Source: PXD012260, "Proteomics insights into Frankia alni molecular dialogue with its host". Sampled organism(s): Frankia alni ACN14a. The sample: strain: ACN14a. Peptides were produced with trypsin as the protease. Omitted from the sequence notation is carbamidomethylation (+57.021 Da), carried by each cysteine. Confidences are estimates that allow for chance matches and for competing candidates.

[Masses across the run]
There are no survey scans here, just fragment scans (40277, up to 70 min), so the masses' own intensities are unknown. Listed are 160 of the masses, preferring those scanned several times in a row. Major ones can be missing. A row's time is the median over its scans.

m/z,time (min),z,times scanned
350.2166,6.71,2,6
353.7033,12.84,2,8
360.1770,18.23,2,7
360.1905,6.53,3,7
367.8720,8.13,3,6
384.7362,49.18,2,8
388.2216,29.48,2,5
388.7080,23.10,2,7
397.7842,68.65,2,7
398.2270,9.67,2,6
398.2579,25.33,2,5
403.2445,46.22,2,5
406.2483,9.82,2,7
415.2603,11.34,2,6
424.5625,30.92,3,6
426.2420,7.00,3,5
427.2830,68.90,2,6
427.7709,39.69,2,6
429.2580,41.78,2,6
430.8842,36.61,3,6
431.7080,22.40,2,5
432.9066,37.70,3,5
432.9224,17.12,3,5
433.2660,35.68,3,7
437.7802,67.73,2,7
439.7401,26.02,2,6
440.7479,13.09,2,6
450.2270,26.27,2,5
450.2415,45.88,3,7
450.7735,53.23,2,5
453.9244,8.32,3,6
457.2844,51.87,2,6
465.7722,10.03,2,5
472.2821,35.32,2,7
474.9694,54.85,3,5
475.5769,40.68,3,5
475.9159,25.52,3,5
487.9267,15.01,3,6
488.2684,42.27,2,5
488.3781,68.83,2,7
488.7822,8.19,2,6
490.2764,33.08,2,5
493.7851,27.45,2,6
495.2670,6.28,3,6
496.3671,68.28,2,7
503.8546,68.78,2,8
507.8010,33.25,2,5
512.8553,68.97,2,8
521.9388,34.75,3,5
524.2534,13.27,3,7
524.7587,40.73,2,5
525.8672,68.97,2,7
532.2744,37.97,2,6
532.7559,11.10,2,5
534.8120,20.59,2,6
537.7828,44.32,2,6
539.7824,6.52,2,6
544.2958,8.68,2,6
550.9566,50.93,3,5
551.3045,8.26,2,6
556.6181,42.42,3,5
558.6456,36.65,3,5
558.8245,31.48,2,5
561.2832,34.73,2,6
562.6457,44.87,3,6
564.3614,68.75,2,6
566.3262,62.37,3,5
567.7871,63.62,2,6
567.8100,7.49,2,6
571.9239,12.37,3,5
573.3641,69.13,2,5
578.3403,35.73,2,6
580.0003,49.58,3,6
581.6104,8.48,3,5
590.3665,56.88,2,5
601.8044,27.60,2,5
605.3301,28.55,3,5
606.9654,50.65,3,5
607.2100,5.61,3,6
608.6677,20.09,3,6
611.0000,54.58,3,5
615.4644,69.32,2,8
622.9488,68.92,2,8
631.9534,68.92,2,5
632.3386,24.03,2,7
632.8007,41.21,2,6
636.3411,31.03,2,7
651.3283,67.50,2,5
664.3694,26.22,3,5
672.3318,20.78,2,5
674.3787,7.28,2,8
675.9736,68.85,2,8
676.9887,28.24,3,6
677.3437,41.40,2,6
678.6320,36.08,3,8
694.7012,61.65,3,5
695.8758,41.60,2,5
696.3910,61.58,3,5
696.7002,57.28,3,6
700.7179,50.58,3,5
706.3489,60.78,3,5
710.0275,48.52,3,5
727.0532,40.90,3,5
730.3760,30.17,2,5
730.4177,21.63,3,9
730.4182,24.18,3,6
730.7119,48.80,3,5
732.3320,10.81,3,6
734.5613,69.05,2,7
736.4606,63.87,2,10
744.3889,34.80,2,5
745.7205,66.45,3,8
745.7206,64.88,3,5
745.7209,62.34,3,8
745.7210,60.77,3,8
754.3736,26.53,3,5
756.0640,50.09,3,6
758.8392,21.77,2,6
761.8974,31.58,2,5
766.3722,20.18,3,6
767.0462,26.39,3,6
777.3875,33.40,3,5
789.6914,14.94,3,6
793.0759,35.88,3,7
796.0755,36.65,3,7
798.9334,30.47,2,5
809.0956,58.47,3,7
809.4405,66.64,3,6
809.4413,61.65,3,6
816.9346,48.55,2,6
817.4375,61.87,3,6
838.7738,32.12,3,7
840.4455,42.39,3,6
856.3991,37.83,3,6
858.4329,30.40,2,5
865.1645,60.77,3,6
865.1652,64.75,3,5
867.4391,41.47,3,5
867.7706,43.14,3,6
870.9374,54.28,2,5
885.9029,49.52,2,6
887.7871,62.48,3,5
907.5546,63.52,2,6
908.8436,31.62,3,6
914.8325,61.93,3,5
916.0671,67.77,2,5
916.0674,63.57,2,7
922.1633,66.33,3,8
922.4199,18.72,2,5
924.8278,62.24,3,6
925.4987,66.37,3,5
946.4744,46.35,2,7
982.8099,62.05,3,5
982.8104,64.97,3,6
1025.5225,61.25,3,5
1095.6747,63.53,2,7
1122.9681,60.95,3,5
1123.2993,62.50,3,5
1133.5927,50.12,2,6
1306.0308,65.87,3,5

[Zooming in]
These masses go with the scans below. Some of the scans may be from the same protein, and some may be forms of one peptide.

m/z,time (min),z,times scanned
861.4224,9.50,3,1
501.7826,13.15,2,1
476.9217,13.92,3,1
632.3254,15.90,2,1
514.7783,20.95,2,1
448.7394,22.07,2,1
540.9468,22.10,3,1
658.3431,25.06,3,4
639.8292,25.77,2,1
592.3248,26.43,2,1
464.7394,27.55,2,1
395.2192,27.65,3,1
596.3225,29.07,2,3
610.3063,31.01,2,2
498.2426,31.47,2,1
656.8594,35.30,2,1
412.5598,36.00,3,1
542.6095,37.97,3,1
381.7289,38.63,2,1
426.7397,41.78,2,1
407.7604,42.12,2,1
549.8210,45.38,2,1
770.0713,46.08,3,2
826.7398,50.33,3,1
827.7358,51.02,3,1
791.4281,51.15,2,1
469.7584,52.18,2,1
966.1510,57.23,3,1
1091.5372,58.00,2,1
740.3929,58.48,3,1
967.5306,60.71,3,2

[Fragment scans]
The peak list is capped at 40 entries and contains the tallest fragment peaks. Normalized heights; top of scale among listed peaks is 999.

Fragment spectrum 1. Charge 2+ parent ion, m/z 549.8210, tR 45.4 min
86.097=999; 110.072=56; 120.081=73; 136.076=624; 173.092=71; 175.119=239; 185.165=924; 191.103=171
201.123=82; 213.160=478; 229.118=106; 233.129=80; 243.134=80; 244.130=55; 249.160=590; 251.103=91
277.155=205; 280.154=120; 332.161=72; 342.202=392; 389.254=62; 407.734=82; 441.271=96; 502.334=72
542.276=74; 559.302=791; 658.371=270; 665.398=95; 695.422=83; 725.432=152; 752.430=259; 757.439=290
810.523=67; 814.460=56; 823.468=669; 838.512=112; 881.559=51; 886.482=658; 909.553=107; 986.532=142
Matches:
#1 VIEVVPGMVR | 99%
Protein: Oxidoreductase, short chain dehydrogenase family (FRAAL4695, Q0RGP9)
Ion assignments: Imm-L/I = 86.097, y1+ = 175.119, a2+ = 185.165, internal EV-CO = 201.123, b2+ = 213.160, internal EV = 229.118, internal IE = 243.134, y5++ = 280.154, b3+ = 342.202, b4+ = 441.271, y5-NH3+ = 542.276, y5+ = 559.302, y6+ = 658.371, y7+ = 757.439, y8+ = 886.482
Another precursor seems to contribute: LYASYLITR [z=2] - b2+ = 277.155, y3+ = 389.254, y4+ = 502.334, y5+ = 665.398, y6+ = 752.430, y7+ = 823.468, y8+ = 986.532

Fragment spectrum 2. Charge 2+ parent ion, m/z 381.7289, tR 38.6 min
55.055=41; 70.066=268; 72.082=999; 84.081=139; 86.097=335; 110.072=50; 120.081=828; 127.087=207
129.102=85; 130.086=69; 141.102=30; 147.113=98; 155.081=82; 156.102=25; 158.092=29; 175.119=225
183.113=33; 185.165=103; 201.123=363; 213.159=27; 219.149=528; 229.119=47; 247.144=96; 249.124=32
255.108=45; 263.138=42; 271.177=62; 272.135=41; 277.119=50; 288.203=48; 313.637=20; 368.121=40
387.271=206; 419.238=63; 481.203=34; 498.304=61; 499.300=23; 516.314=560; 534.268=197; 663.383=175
Matches:
#1 VFAAGGLK | 50%
Protein: Phosphoglucosamine mutase (glmM, Q0RRN7), if the peptide is right
Ion assignments: Imm-V = 72.082, Imm-K-NH3 = 84.081, Imm-L/I = 86.097, Imm-F = 120.081, y1-H2O+ = 129.102, y1-NH3+ = 130.086, y1+ = 147.113, a2+ = 219.149, b2+ = 247.144, y6+ = 516.314, y7+ = 663.383

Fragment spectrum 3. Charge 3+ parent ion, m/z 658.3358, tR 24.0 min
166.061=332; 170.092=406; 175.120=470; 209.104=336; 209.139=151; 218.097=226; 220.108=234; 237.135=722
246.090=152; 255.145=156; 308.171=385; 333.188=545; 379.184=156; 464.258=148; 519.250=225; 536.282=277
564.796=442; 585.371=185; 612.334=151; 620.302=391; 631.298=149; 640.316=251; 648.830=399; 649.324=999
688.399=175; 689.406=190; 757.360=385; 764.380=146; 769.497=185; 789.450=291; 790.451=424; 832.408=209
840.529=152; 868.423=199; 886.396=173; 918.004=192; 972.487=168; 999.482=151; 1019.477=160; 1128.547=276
Matches: none found

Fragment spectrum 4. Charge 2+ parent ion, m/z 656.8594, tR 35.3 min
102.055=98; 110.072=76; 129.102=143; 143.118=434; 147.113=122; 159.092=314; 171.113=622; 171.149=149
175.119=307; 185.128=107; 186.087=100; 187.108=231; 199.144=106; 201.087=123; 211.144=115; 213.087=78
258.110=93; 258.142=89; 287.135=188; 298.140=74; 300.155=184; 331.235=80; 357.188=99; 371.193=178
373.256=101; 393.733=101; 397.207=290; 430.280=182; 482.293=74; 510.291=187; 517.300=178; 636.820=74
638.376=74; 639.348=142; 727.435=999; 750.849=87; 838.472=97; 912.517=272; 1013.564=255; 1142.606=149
Matches:
#1 VAETGQPLGELAK | 99%
Protein: Phosphoglucosamine mutase (glmM, Q0RRN7)
Ion assignments: Imm-E = 102.055, y1-H2O+ = 129.102, a2+ = 143.118, y1+ = 147.113, b2+ = 171.113, internal LA = 185.128, internal GQ = 186.087, internal AE = 201.087, internal PL = 211.144, internal TGQ = 287.135, b3+ = 300.155, y3+ = 331.235, internal GELA = 371.193, internal PLGE = 397.207, internal PLGEL = 510.291, y5+ = 517.300, y7+ = 727.435, y8-NH3+ = 838.472, y9+ = 912.517, y10+ = 1013.564, y11+ = 1142.606

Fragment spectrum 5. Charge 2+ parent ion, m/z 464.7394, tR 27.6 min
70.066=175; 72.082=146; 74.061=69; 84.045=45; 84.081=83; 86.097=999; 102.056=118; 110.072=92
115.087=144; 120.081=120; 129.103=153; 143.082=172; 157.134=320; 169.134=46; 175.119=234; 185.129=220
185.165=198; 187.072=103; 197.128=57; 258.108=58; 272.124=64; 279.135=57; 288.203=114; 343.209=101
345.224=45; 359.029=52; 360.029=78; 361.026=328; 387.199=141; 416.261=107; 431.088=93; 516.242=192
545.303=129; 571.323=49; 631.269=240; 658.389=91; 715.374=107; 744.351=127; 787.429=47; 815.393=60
Matches:
#1 LAIDEPDR | 99%
Protein: Hydrolase (FRAAL3408, Q0RKA6)
Ion assignments: Imm-P = 70.066, Imm-E-H2O = 84.045, Imm-L/I = 86.097, Imm-E = 102.056, a2+ = 157.134, y1+ = 175.119, b2+ = 185.129, y3+ = 387.199, y4+ = 516.242, y5+ = 631.269, y6+ = 744.351, y7+ = 815.393

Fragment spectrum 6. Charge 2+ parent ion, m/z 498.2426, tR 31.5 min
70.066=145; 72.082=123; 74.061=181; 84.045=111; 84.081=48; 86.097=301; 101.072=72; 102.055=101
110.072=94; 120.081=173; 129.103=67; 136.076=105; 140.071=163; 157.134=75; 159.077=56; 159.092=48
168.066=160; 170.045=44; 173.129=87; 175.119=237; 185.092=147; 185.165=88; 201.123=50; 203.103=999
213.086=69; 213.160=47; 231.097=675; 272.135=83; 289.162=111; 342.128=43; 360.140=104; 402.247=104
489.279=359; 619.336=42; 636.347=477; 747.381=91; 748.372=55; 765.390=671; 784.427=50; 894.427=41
Matches:
#1 TEEFSLNR | 99%
Protein: Oxidoreductase, short chain dehydrogenase family (FRAAL4695, Q0RGP9)
Ion assignments: a1+ = 74.061, Imm-E-H2O = 84.045, Imm-L/I = 86.097, Imm-E = 102.055, Imm-F = 120.081, internal SL-CO = 173.129, y1+ = 175.119, internal SL = 201.123, a2+ = 203.103, b2-H2O+ = 213.086, b2+ = 231.097, y2-NH3+ = 272.135, y2+ = 289.162, b3-H2O+ = 342.128, b3+ = 360.140, y3+ = 402.247, y4+ = 489.279, y5+ = 636.347, y6-H2O+ = 747.381, y6+ = 765.390, y7+ = 894.427

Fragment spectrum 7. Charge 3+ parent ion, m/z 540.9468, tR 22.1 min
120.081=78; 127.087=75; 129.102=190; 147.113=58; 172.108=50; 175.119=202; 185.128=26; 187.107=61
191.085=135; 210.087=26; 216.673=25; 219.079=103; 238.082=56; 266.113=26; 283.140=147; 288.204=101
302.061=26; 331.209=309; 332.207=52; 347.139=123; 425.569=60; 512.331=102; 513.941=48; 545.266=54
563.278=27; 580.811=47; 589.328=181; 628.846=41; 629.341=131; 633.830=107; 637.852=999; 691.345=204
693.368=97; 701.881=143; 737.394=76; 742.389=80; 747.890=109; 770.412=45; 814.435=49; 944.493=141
Matches:
#1 M[Oxidation]AQPPGPRPVGADVGR | 90%
Protein: Phosphoglucosamine mutase (glmM, Q0RRN7)
Ion assignments: y1+ = 175.119, a2+ = 191.085, b2+ = 219.079, b3-CH4SO+ = 283.140, y3+ = 331.209, b3+ = 347.139, y13+++ = 425.569, y12-NH3++ = 580.811, y12++ = 589.328, y13-H2O++ = 628.846, y13-NH3++ = 629.341, y13++ = 637.852, y14-NH3++ = 693.368, y14++ = 701.881, y15++ = 737.394, y8+ = 770.412

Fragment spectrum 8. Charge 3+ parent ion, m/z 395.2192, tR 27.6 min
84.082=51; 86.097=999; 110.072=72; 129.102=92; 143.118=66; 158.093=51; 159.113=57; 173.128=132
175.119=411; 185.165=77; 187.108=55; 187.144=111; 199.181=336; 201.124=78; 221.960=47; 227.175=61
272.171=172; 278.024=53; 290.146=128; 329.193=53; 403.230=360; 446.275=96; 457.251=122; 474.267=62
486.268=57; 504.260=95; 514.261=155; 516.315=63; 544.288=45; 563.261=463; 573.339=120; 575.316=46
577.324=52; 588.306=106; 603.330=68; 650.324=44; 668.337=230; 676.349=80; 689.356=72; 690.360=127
Matches:
#1 IRDEPGLLDR | 99%
Protein: Phosphoglucosamine mutase (glmM, Q0RRN7)
Ion assignments: Imm-L/I = 86.097, y1-NH3+ = 158.093, y1+ = 175.119, internal LL-CO = 199.181, internal LL = 227.175, y2+ = 290.146, y3+ = 403.230, a4+ = 486.268, b4+ = 514.261, y4+ = 516.315, y5+ = 573.339, b6-H2O+ = 650.324, b6+ = 668.337

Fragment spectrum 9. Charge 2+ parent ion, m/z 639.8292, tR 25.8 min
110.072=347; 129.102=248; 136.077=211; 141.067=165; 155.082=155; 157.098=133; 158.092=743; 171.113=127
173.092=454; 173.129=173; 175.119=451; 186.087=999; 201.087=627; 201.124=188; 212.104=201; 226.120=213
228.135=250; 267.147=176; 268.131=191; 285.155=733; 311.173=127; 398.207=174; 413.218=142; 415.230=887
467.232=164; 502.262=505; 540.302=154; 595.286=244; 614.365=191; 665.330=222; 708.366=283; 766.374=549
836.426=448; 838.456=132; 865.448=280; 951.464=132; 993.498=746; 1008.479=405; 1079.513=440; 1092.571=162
Matches: none found

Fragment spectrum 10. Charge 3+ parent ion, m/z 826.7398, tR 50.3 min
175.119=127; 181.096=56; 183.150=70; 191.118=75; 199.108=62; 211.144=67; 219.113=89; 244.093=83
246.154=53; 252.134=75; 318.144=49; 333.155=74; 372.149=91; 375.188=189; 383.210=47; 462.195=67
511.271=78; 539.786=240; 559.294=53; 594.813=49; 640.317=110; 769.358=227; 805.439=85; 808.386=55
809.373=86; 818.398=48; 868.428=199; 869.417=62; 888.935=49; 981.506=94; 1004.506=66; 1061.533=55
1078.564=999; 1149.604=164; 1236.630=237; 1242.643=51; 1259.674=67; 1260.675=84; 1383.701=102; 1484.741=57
Matches:
#1 FANEQLYGATFSAPLVEEQHAR | 99%
Protein: Reductase flavoprotein subunit (FRAAL3038, Q0RLC3)
Ion assignments: y1+ = 175.119, internal PL-CO = 183.150, a2+ = 191.118, internal PL = 211.144, b2+ = 219.113, internal NE = 244.093, y2+ = 246.154, b3+ = 333.155, internal NEQ = 372.149, y3+ = 383.210, b4+ = 462.195, y4+ = 511.271, y9++ = 539.786, y5+ = 640.317, y6+ = 769.358, y7+ = 868.428, y8+ = 981.506, y9-NH3+ = 1061.533, y9+ = 1078.564, y10+ = 1149.604, y11+ = 1236.630, y12+ = 1383.701, y13+ = 1484.741

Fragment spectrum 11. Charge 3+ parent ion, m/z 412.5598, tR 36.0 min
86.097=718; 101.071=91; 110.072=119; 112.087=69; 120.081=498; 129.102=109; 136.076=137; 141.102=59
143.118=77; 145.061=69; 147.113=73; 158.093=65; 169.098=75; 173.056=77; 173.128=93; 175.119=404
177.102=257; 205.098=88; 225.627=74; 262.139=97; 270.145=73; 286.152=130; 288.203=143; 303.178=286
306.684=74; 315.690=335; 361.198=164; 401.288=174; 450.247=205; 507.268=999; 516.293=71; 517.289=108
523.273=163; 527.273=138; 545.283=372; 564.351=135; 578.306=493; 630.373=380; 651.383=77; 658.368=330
Matches:
#1 GFRPSLAGFQR | 99%
Protein: HipA protein (FRAAL0260, Q0RU08)
Ion assignments: Imm-L/I = 86.097, Imm-Q = 101.071, Imm-R-NH3 = 112.087, Imm-F = 120.081, y1-NH3+ = 158.093, y1+ = 175.119, a2+ = 177.102, b2+ = 205.098, y3++ = 225.627, y2-NH3+ = 286.152, y2+ = 303.178, b3+ = 361.198, y3+ = 450.247, y4+ = 507.268, y9++ = 516.293, a5+ = 517.289, b5-H2O+ = 527.273, b5+ = 545.283, y5+ = 578.306, a6+ = 630.373, b6+ = 658.368

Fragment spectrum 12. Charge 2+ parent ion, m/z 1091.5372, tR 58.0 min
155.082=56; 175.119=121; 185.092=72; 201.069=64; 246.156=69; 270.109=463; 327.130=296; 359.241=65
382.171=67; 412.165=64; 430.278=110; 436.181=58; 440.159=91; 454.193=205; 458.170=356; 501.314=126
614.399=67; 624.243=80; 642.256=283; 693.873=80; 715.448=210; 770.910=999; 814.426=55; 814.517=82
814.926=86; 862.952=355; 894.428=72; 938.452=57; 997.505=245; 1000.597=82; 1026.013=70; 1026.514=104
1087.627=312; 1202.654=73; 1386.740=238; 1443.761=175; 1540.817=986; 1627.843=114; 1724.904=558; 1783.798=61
Matches:
#1 MGPGDPSPGPSDSWVTLAALAR | 99%
Protein: Monooxygenase (FRAAL4802, Q0RGE4)
Ion assignments: internal GP = 155.082, y1+ = 175.119, internal PS = 185.092, y2+ = 246.156, internal PGD = 270.109, internal GPGD = 327.130, y3+ = 359.241, y4+ = 430.278, b5-H2O+ = 440.159, internal PGDPS = 454.193, b5+ = 458.170, y5+ = 501.314, y6+ = 614.399, b7-H2O+ = 624.243, b7+ = 642.256, y13++ = 693.873, y7+ = 715.448, y15++ = 770.910, y16++ = 814.426, y8+ = 814.517, y16++ isotope = 814.926, y17++ = 862.952, y20++ = 997.505, y9+ = 1000.597, y21++ = 1026.013, y21++ isotope = 1026.514, y10+ = 1087.627, y11+ = 1202.654, y13+ = 1386.740, y14+ = 1443.761, y15+ = 1540.817, y16+ = 1627.843, y17+ = 1724.904

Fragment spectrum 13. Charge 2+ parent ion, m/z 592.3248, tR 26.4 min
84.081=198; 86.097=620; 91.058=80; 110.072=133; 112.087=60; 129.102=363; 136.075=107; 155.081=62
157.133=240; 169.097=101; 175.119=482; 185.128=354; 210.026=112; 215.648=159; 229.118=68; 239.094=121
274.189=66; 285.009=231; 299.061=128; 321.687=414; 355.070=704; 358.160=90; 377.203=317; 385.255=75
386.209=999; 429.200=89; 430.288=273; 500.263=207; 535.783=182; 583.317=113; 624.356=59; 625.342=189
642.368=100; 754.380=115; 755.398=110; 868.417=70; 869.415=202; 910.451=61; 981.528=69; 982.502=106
Relative to scan 5, this peptide measures about 255.17 Da heavier. Shared peaks include scan 5's b2+ and y1+. Moved by the same mass: scan 5's y3+ to 642.368 (y5+ here).
Matches:
#1 LAIDEPDRVR | 99%
Protein: Hydrolase (FRAAL3408, Q0RKA6)
Ion assignments: Imm-L/I = 86.097, Imm-R-NH3 = 112.087, a2+ = 157.133, y1+ = 175.119, b2+ = 185.128, internal ID = 229.118, y2+ = 274.189, y5++ = 321.687, internal IDE = 358.160, y6-H2O++ = 377.203, y6++ = 386.209, internal AIDE = 429.200, y3+ = 430.288, y8++ = 500.263, y9++ = 535.783, precursor-H2O++ = 583.317, y5-H2O+ = 624.356, y5-NH3+ = 625.342, y5+ = 642.368, y6-NH3+ = 754.380, y7-NH3+ = 869.415, y8-NH3+ = 982.502

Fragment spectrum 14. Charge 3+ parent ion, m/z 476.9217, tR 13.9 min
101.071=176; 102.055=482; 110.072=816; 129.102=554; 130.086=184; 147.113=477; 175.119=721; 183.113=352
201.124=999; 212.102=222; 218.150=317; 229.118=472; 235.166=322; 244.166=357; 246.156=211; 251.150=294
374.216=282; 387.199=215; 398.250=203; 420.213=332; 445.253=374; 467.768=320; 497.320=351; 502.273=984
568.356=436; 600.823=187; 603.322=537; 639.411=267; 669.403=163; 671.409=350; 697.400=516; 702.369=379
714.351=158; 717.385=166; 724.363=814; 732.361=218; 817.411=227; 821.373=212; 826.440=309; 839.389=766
Matches:
#1 LRQVAEETGAQAR | 99%
Protein: Oxidoreductase, short chain dehydrogenase family (FRAAL4695, Q0RGP9)
Ion assignments: Imm-Q = 101.071, Imm-E = 102.055, y1+ = 175.119, y2+ = 246.156, y3+ = 374.216, b3+ = 398.250, y4+ = 445.253, b4+ = 497.320, y5+ = 502.273, b5+ = 568.356, y6+ = 603.322, a6+ = 669.403, b6+ = 697.400, y7-H2O+ = 714.351, y7+ = 732.361, b7+ = 826.440

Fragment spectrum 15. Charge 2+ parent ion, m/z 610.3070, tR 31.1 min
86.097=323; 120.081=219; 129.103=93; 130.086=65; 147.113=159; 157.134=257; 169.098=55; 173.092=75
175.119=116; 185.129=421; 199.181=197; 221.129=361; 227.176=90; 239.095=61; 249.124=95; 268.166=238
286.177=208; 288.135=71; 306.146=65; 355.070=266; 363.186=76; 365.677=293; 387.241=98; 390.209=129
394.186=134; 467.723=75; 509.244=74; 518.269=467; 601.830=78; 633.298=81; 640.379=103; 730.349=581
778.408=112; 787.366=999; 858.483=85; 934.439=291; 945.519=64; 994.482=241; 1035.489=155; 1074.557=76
Matches:
#1 LATFGPDGAGASR | 99%
Protein: Monooxygenase (FRAAL4802, Q0RGE4)
Ion assignments: Imm-L/I = 86.097, Imm-F = 120.081, a2+ = 157.134, internal AT = 173.092, y1+ = 175.119, b2+ = 185.129, internal TF-CO = 221.129, internal TF = 249.124, b3-H2O+ = 268.166, b3+ = 286.177, internal TFG-H2O = 288.135, internal TFG = 306.146, y8++ = 365.677, y4+ = 390.209, y9++ = 394.186, y10++ = 467.723, y11-H2O++ = 509.244, y6+ = 518.269, y7+ = 633.298, y8+ = 730.349, y9+ = 787.366, y10+ = 934.439, y11+ = 1035.489

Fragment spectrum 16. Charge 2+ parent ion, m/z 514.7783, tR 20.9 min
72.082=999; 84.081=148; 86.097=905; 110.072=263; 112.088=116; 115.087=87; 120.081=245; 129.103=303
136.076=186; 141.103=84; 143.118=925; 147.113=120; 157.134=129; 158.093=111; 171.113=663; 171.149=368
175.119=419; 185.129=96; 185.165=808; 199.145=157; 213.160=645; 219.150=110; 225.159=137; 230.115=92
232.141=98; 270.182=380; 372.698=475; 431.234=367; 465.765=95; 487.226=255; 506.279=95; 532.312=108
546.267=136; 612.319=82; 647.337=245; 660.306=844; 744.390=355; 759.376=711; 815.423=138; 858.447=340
Matches:
#1 GIVVNDQGAR | 99%
Protein: Reductase flavoprotein subunit (FRAAL3038, Q0RLC3)
Ion assignments: Imm-V = 72.082, Imm-L/I = 86.097, Imm-R-NH3 = 112.088, a2+ = 143.118, y1-NH3+ = 158.093, b2+ = 171.113, internal VV-CO = 171.149, y1+ = 175.119, internal VV = 199.145, b3+ = 270.182, y4+ = 431.234, y5+ = 546.267, y6+ = 660.306, y7+ = 759.376, y8+ = 858.447
Another precursor seems to contribute: VIAPDTVQGK [z=2] - y1+ = 147.113, b2+ = 213.160, y5+ = 532.312, y6+ = 647.337, y7+ = 744.390, y8+ = 815.423

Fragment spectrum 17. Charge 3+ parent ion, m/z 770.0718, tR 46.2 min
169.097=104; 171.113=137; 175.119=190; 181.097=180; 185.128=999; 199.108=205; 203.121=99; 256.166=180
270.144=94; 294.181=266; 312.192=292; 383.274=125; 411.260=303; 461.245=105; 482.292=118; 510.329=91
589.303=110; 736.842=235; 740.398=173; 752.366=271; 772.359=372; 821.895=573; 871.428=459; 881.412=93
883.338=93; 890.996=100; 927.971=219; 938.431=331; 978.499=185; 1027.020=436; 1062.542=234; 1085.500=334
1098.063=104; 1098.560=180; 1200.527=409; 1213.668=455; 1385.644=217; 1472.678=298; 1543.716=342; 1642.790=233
Matches:
#1 IAAPTLVVASGKDFGEYQNTAR | 99%
Protein: Hydrolase (FRAAL3408, Q0RKA6)
Ion assignments: internal AP = 169.097, internal VA = 171.113, y1+ = 175.119, internal PT-H2O = 181.097, b2+ = 185.128, internal PT = 199.108, b3+ = 256.166, internal APT = 270.144, internal PTL-H2O = 294.181, internal PTL = 312.192, internal PTLV = 411.260, y4+ = 461.245, internal PTLVV = 510.329, y5+ = 589.303, y13++ = 736.842, y6+ = 752.366, y14++ = 772.359, y15++ = 821.895, y16++ = 871.428, y7+ = 881.412, y17++ = 927.971, y8+ = 938.431, y18++ = 978.499, y19++ = 1027.020, y20++ = 1062.542, y9+ = 1085.500, y21++ = 1098.063, y21++ isotope = 1098.560, y10+ = 1200.527, y12+ = 1385.644, y13+ = 1472.678, y14+ = 1543.716, y15+ = 1642.790

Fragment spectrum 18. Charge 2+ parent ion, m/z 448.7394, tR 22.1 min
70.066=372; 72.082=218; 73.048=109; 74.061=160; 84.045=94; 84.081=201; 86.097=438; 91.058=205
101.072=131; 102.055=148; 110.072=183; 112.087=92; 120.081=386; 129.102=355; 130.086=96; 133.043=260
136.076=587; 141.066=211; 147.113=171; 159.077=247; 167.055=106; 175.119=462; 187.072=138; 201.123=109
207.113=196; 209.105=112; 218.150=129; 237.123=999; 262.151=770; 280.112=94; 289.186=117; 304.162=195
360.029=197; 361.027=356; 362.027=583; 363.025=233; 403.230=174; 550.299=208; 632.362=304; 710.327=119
Matches:
#1 TYTELAAK | 99%
Protein: Reductase flavoprotein subunit (FRAAL3038, Q0RLC3)
Ion assignments: a1+ = 74.061, Imm-E-H2O = 84.045, Imm-K-NH3 = 84.081, Imm-L/I = 86.097, Imm-E = 102.055, y1-H2O+ = 129.102, y1-NH3+ = 130.086, Imm-Y = 136.076, y1+ = 147.113, y2-NH3+ = 201.123, y2+ = 218.150, a2+ = 237.123, y3+ = 289.186, y6+ = 632.362

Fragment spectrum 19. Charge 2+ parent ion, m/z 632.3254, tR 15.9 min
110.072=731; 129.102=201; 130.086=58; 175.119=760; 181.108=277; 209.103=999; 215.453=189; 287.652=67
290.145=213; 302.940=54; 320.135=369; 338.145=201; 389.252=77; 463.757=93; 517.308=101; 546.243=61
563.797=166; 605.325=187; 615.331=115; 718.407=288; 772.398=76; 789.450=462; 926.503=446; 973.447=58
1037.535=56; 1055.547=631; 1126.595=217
Matches:
#1 HAEHALSETLR | 99%
Protein: Oxidoreductase, short chain dehydrogenase family (FRAAL4695, Q0RGP9)
Ion assignments: Imm-H = 110.072, y1+ = 175.119, a2+ = 181.108, b2+ = 209.103, b3-H2O+ = 320.135, b3+ = 338.145, y3+ = 389.252, y8++ = 463.757, b5+ = 546.243, y10++ = 563.797, y5+ = 605.325, y6+ = 718.407, y7+ = 789.450, y8+ = 926.503, y9-H2O+ = 1037.535, y9+ = 1055.547, y10+ = 1126.595

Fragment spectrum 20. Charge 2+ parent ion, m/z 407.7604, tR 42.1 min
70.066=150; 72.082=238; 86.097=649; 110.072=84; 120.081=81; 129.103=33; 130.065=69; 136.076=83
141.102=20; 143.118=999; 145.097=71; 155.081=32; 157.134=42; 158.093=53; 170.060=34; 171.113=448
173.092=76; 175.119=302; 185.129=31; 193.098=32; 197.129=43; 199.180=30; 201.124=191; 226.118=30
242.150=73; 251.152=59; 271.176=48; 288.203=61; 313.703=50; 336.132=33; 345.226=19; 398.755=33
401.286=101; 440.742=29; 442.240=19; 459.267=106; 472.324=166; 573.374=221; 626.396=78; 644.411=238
Matches:
#1 GLATALLR | 99%
Protein: Acetyltransferase, GnaT family (FRAAL0536, Q0RT90)
Ion assignments: Imm-L/I = 86.097, a2+ = 143.118, internal AT-CO = 145.097, internal AT-H2O = 155.081, internal LA-CO = 157.134, y1-NH3+ = 158.093, b2+ = 171.113, internal AT = 173.092, y1+ = 175.119, internal LA = 185.129, b3+ = 242.150, y2-NH3+ = 271.176, y2+ = 288.203, y6-H2O++ = 313.703, precursor-H2O++ = 398.755, y3+ = 401.286, y4+ = 472.324, y5+ = 573.374, y6-H2O+ = 626.396, y6+ = 644.411

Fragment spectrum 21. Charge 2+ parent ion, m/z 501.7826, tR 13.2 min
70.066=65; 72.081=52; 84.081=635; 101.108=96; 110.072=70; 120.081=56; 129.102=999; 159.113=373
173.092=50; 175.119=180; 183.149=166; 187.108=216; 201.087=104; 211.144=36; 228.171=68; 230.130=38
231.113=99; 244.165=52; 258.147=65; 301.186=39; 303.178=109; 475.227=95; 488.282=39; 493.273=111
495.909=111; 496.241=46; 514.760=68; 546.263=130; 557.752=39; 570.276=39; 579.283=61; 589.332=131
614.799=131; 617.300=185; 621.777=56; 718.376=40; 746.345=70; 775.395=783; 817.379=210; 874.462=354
Matches:
#1 KVGETLAER | 99%
Protein: Uncharacterized protein (FRAAL5174, Q0RFD2)
Ion assignments: Imm-V = 72.081, Imm-K-NH3 = 84.081, a1+ = 101.108, y1+ = 175.119, b2-NH3+ = 211.144, b2+ = 228.171, b5++ = 258.147, y4+ = 488.282, precursor-NH3++ = 493.273, y5+ = 589.332, y6+ = 718.376, y7+ = 775.395, y8+ = 874.462
Another precursor seems to contribute: SVAEAAGDAGR [z=2] - b2+ = 187.108, y3+ = 303.178, y5+ = 475.227, y6+ = 546.263, y7+ = 617.300, y8+ = 746.345, y9+ = 817.379

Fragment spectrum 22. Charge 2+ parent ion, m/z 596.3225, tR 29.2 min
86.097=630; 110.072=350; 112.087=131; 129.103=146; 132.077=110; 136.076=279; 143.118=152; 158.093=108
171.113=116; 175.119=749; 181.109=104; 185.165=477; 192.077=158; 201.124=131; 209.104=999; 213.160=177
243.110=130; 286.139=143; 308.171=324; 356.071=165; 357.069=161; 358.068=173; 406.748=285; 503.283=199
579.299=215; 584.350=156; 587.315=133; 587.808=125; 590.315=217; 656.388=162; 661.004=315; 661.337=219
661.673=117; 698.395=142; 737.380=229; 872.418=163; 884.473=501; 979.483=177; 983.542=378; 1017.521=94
Matches:
#1 AHVWNPALGAR | 95%
Protein: Reductase flavoprotein subunit (FRAAL3038, Q0RLC3)
Ion assignments: Imm-L/I = 86.097, Imm-H = 110.072, Imm-R-NH3 = 112.087, internal LG-CO = 143.118, y1-NH3+ = 158.093, internal LG = 171.113, y1+ = 175.119, a2+ = 181.109, b2+ = 209.104, b3+ = 308.171, y6+ = 584.350, precursor-H2O++ = 587.315, precursor-NH3++ = 587.808, y7+ = 698.395, y8+ = 884.473, y9+ = 983.542, b10+ = 1017.521
Another precursor seems to contribute: LVNQFSPTSAK [z=2] - b2+ = 213.160, y5+ = 503.283, y6+ = 590.315, y7+ = 737.380, y9+ = 979.483

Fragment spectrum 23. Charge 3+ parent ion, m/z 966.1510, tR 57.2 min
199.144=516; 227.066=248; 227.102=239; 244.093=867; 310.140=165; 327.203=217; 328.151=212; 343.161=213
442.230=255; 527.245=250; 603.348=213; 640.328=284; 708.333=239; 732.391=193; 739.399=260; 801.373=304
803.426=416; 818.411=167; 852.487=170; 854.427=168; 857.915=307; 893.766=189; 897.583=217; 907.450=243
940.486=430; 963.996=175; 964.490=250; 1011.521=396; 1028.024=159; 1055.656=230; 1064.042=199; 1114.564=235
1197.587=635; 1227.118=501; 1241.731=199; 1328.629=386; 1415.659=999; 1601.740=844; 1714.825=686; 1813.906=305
Matches: none found

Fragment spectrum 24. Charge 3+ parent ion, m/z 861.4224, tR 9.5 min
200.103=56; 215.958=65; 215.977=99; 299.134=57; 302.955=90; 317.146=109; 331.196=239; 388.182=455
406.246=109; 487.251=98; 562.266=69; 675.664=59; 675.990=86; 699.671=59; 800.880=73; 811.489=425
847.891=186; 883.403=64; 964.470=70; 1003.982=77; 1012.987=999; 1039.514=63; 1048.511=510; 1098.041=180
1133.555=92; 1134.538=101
Matches:
#1 STQAVAPGQAAHSGQTAHSGQAAHPSK | 90%
Protein: Reductase flavoprotein subunit (FRAAL3038, Q0RLC3)
Ion assignments: internal QA = 200.103, b3-H2O+ = 299.134, b3+ = 317.146, y3+ = 331.196, b4+ = 388.182, b5+ = 487.251, y16++ = 800.880, y20++ = 964.470, y21-H2O++ = 1003.982, y21++ = 1012.987, y22-H2O++ = 1039.514, y22++ = 1048.511, y23++ = 1098.041, y24++ = 1133.555

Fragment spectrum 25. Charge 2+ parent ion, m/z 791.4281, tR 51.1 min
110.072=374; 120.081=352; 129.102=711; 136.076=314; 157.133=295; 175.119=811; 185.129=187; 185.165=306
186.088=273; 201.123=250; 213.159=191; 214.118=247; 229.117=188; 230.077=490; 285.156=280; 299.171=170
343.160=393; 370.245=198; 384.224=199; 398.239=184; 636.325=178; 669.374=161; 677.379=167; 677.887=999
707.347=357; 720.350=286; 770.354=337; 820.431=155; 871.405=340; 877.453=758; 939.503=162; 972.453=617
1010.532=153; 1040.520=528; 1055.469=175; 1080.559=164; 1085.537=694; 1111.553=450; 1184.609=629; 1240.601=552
Matches:
#1 AIGGVVLTTGGYGFNR | 90%
Protein: Reductase flavoprotein subunit (FRAAL3038, Q0RLC3)
Ion assignments: Imm-F = 120.081, Imm-Y = 136.076, a2+ = 157.133, y1+ = 175.119, b2+ = 185.129, internal GGV = 214.118, b4+ = 299.171, a5+ = 370.245, b5+ = 398.239, y7+ = 770.354, y8+ = 871.405, y9+ = 972.453, y10+ = 1085.537, y11+ = 1184.609
Another precursor seems to contribute: NDIEAYGIAEFNAR [z=2] - b2+ = 230.077, b3+ = 343.160, y6+ = 707.347, y7+ = 820.431, y8+ = 877.453, y9+ = 1040.520, y10+ = 1111.553, y11+ = 1240.601

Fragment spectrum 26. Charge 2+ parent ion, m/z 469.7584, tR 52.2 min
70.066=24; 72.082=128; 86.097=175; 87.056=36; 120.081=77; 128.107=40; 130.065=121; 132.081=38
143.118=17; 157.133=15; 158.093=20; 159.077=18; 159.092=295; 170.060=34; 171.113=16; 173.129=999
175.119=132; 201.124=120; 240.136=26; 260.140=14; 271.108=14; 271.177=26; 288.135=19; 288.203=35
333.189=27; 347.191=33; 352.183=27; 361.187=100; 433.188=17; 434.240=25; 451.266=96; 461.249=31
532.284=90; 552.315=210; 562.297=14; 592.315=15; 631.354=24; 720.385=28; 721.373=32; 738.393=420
Matches:
#1 SIWTYLR | 99%
Protein: Hydrolase (FRAAL3408, Q0RKA6)
Ion assignments: Imm-L/I = 86.097, y1-NH3+ = 158.093, Imm-W = 159.092, a2+ = 173.129, y1+ = 175.119, b2+ = 201.124, internal WT-CO = 260.140, y2-NH3+ = 271.177, internal WT = 288.135, y2+ = 288.203, y5-NH3++ = 361.187, y3-NH3+ = 434.240, y3+ = 451.266, precursor-NH3++ = 461.249, y4+ = 552.315, y5-H2O+ = 720.385, y5-NH3+ = 721.373, y5+ = 738.393

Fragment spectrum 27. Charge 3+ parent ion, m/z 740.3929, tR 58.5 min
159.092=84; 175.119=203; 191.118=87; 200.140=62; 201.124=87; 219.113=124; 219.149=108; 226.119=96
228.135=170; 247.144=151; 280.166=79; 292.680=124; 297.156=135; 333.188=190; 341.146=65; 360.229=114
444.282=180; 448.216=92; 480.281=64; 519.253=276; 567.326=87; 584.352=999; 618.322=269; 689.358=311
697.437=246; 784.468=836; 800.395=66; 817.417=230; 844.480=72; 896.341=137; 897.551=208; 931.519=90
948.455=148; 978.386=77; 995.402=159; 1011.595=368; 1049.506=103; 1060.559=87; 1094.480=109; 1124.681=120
Matches:
#1 FAMTNDSEVVLNLSLPQALR isolated at M+1 | 99%
Protein: Uncharacterized protein (FRAAL5174, Q0RFD2)
Ion assignments: y1+ = 175.119, a2+ = 191.118, internal LN-CO = 200.140, internal LS = 201.124, b2+ = 219.113, internal PQ = 226.119, internal LN = 228.135, y5++ = 292.680, internal PQA = 297.156, y5-NH3+ = 567.326, y5+ = 584.352, y6+ = 697.437, y7+ = 784.468, b8+ = 896.341, y8+ = 897.551, b9-NH3+ = 978.386, y9+ = 1011.595, b10+ = 1094.480, y10+ = 1124.681

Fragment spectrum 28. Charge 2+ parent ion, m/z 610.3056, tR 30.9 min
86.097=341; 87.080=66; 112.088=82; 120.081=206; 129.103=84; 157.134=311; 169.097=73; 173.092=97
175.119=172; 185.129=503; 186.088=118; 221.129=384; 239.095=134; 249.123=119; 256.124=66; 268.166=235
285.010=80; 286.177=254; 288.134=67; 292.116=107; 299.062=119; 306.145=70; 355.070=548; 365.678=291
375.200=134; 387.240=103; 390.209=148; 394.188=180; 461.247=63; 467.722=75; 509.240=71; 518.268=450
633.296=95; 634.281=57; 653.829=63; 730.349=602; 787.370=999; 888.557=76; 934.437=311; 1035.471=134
Same precursor as scan 15 and at about the same time. Recurring here: scan 15's y6+, y7+, y8+, y8++, y9+, y9++, y10+ and y10++.
Matches:
#1 LATFGPDGAGASR | 99%
Protein: Monooxygenase (FRAAL4802, Q0RGE4)
Ion assignments: Imm-L/I = 86.097, Imm-R-NH3 = 112.088, Imm-F = 120.081, a2+ = 157.134, internal AT = 173.092, y1+ = 175.119, b2+ = 185.129, internal GAG = 186.088, internal TF-CO = 221.129, internal TF = 249.123, b3-H2O+ = 268.166, b3+ = 286.177, internal TFG-H2O = 288.134, internal TFG = 306.145, y8++ = 365.678, y4+ = 390.209, y9++ = 394.188, y5+ = 461.247, y10++ = 467.722, y11-H2O++ = 509.240, y6+ = 518.268, y7+ = 633.296, y8+ = 730.349, y9+ = 787.370, y10+ = 934.437

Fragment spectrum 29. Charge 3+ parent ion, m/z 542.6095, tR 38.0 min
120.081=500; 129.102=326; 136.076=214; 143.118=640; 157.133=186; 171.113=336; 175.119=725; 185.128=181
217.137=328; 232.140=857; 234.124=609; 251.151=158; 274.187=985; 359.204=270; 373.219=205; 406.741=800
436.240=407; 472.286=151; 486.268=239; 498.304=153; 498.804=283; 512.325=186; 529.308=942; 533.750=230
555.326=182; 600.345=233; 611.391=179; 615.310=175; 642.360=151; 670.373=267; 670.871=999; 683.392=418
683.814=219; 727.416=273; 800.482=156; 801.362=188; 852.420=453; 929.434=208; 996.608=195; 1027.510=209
Matches:
#1 NFAILHQADEPDVR isolated at M+1 | 99%
Protein: HipA protein (FRAAL0260, Q0RU08)
Ion assignments: Imm-F = 120.081, y1+ = 175.119, a2+ = 234.124, y2+ = 274.187, y4+ = 486.268, y9++ = 533.750, y5+ = 615.310, y8+ = 929.434

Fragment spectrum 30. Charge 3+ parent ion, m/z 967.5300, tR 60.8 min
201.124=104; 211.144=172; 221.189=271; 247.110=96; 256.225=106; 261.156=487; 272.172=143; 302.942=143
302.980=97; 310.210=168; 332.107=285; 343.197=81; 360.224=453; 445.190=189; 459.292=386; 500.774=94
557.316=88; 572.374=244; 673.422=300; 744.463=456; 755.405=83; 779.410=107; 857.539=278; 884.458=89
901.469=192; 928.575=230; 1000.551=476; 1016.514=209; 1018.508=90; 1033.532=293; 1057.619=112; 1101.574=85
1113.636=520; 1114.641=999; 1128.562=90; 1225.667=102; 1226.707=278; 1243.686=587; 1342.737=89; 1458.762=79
Matches: no reliable match
Seems to contain ions of: VM[Oxidation]QTSKPLVIISEDVEGEALATLVVNK [z=3] - b2+ = 247.110, y2+ = 261.156, y3+ = 360.224, y4+ = 459.292, y5+ = 572.374, y6+ = 673.422, y7+ = 744.463, y8+ = 857.539, b9+ = 1000.551, y10+ = 1057.619, b10+ = 1113.636, y11+ = 1114.641, y12+ = 1243.686

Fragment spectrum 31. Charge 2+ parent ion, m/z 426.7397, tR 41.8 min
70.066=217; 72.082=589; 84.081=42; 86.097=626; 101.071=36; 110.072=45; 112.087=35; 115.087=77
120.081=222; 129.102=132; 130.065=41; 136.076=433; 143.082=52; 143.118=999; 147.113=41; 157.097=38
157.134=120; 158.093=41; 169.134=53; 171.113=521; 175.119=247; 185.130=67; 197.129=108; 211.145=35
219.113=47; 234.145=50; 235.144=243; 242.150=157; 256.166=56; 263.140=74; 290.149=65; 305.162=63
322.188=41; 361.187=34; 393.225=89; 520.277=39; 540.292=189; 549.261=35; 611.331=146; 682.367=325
Matches:
#1 AVAAFAFR | 99%
Protein: Adenine DNA glycosylase (mutY, Q0RBN1)
Ion assignments: Imm-V = 72.082, Imm-R-NH3 = 112.087, internal AA-CO = 115.087, Imm-F = 120.081, internal AA = 143.082, a2+ = 143.118, y1-NH3+ = 158.093, b2+ = 171.113, y1+ = 175.119, internal AF = 219.113, b3+ = 242.150, internal AAF = 290.149, y2-NH3+ = 305.162, y2+ = 322.188, internal AAFA = 361.187, y3+ = 393.225, y4+ = 540.292, y5+ = 611.331, y6+ = 682.367

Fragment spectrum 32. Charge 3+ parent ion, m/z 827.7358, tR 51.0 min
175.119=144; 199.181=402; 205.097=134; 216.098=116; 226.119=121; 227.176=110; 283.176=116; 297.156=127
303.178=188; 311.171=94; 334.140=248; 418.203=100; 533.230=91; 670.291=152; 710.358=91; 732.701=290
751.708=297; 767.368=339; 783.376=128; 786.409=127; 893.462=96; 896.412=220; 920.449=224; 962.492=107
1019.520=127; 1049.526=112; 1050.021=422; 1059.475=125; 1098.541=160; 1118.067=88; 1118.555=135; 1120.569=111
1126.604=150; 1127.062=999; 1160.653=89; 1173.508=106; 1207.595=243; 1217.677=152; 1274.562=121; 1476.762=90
Matches:
#1 GGTIVTVTSTAAFTNYEGGGGYSAAK isolated at M+1 | 90%
Protein: Oxidoreductase, short chain dehydrogenase family (FRAAL4695, Q0RGP9)
Ion assignments: b3+ = 216.098, b4-H2O+ = 311.171, y9+ = 767.368, y10+ = 896.412, y11+ = 1059.475, y12+ = 1173.508, y13+ = 1274.562

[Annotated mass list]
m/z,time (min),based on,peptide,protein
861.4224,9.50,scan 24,STQAVAPGQAAHSGQTAHSGQAAHPSK,Reductase flavoprotein subunit (Q0RLC3)
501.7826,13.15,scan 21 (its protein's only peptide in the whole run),KVGETLAER,Uncharacterized protein (Q0RFD2) (rests on one peptide)
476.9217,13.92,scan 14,LRQVAEETGAQAR,"Oxidoreductase, short chain dehydrogenase family (Q0RGP9)"
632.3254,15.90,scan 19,HAEHALSETLR,"Oxidoreductase, short chain dehydrogenase family (Q0RGP9)"
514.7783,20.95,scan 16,GIVVNDQGAR,Reductase flavoprotein subunit (Q0RLC3)
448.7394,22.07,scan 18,TYTELAAK,Reductase flavoprotein subunit (Q0RLC3)
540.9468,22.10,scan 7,M[Oxidation]AQPPGPRPVGADVGR,glmM
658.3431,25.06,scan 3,unknown,-
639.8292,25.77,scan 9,unknown,-
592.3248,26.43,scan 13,LAIDEPDRVR,Hydrolase (Q0RKA6)
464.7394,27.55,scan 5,LAIDEPDR,Hydrolase (Q0RKA6)
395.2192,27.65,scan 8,IRDEPGLLDR,glmM
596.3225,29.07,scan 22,AHVWNPALGAR,Reductase flavoprotein subunit (Q0RLC3)
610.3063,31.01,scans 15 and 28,LATFGPDGAGASR,Monooxygenase (Q0RGE4)
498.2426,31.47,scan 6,TEEFSLNR,"Oxidoreductase, short chain dehydrogenase family (Q0RGP9)"
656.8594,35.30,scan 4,VAETGQPLGELAK,glmM
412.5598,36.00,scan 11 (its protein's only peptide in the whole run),GFRPSLAGFQR,HipA protein (Q0RU08) (rests on one peptide)
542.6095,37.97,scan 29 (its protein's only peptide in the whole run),NFAILHQADEPDVR isolated at M+1,HipA protein (Q0RU08) (rests on one peptide)
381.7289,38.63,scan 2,VFAAGGLK (uncertain),"glmM, if the peptide is right"
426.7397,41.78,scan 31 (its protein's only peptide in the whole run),AVAAFAFR,mutY (rests on one peptide)
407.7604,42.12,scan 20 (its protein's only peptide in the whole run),GLATALLR,"Acetyltransferase, GnaT family (Q0RT90) (rests on one peptide)"
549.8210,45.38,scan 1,VIEVVPGMVR,"Oxidoreductase, short chain dehydrogenase family (Q0RGP9)"
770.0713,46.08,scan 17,IAAPTLVVASGKDFGEYQNTAR,Hydrolase (Q0RKA6)
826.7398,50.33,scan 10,FANEQLYGATFSAPLVEEQHAR,Reductase flavoprotein subunit (Q0RLC3)
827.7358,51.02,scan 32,GGTIVTVTSTAAFTNYEGGGGYSAAK isolated at M+1,"Oxidoreductase, short chain dehydrogenase family (Q0RGP9)"
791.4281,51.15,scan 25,AIGGVVLTTGGYGFNR,Reductase flavoprotein subunit (Q0RLC3)
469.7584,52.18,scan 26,SIWTYLR,Hydrolase (Q0RKA6)
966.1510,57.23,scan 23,unknown,-
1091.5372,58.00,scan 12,MGPGDPSPGPSDSWVTLAALAR,Monooxygenase (Q0RGE4)
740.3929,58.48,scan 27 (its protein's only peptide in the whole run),FAMTNDSEVVLNLSLPQALR isolated at M+1,Uncharacterized protein (Q0RFD2) (rests on one peptide)
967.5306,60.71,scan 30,unknown,-

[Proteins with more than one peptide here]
- Scans 1, 6, 14, 19 and 32: 5 peptides of Oxidoreductase, short chain dehydrogenase family (FRAAL4695, Q0RGP9). These scans cover residues 43-55, 126-162 and 172-189 of its 253 residues.
- Scans 4, 7 and 8: 3 peptides of Phosphoglucosamine mutase (glmM, Q0RRN7). These scans cover residues 139-164 and 358-370 of its 455 residues. Scan 2 may belong here too.
- Scans 5, 13, 17 and 26: 4 peptides of Hydrolase (FRAAL3408, Q0RKA6). These scans cover residues 9-15, 124-133 and 229-250 of its 297 residues.
- Scans 10, 16, 18, 22, 24 and 25: 6 peptides of Reductase flavoprotein subunit (FRAAL3038, Q0RLC3). These scans cover residues 227-245, 265-280, 337-368 and 545-571 of its 587 residues.
- Scans 11 and 29: 2 peptides of HipA protein (FRAAL0260, Q0RU08). These scans cover residues 156-166 and 313-326 of its 432 residues.
- Scans 12, 15 and 28: 2 peptides of Monooxygenase (FRAAL4802, Q0RGE4). These scans cover residues 42-63 and 274-286 of its 311 residues.
- Scans 21 and 27: 2 peptides of Uncharacterized protein (FRAAL5174, Q0RFD2). These scans cover residues 8-27 and 35-43 of its 72 residues.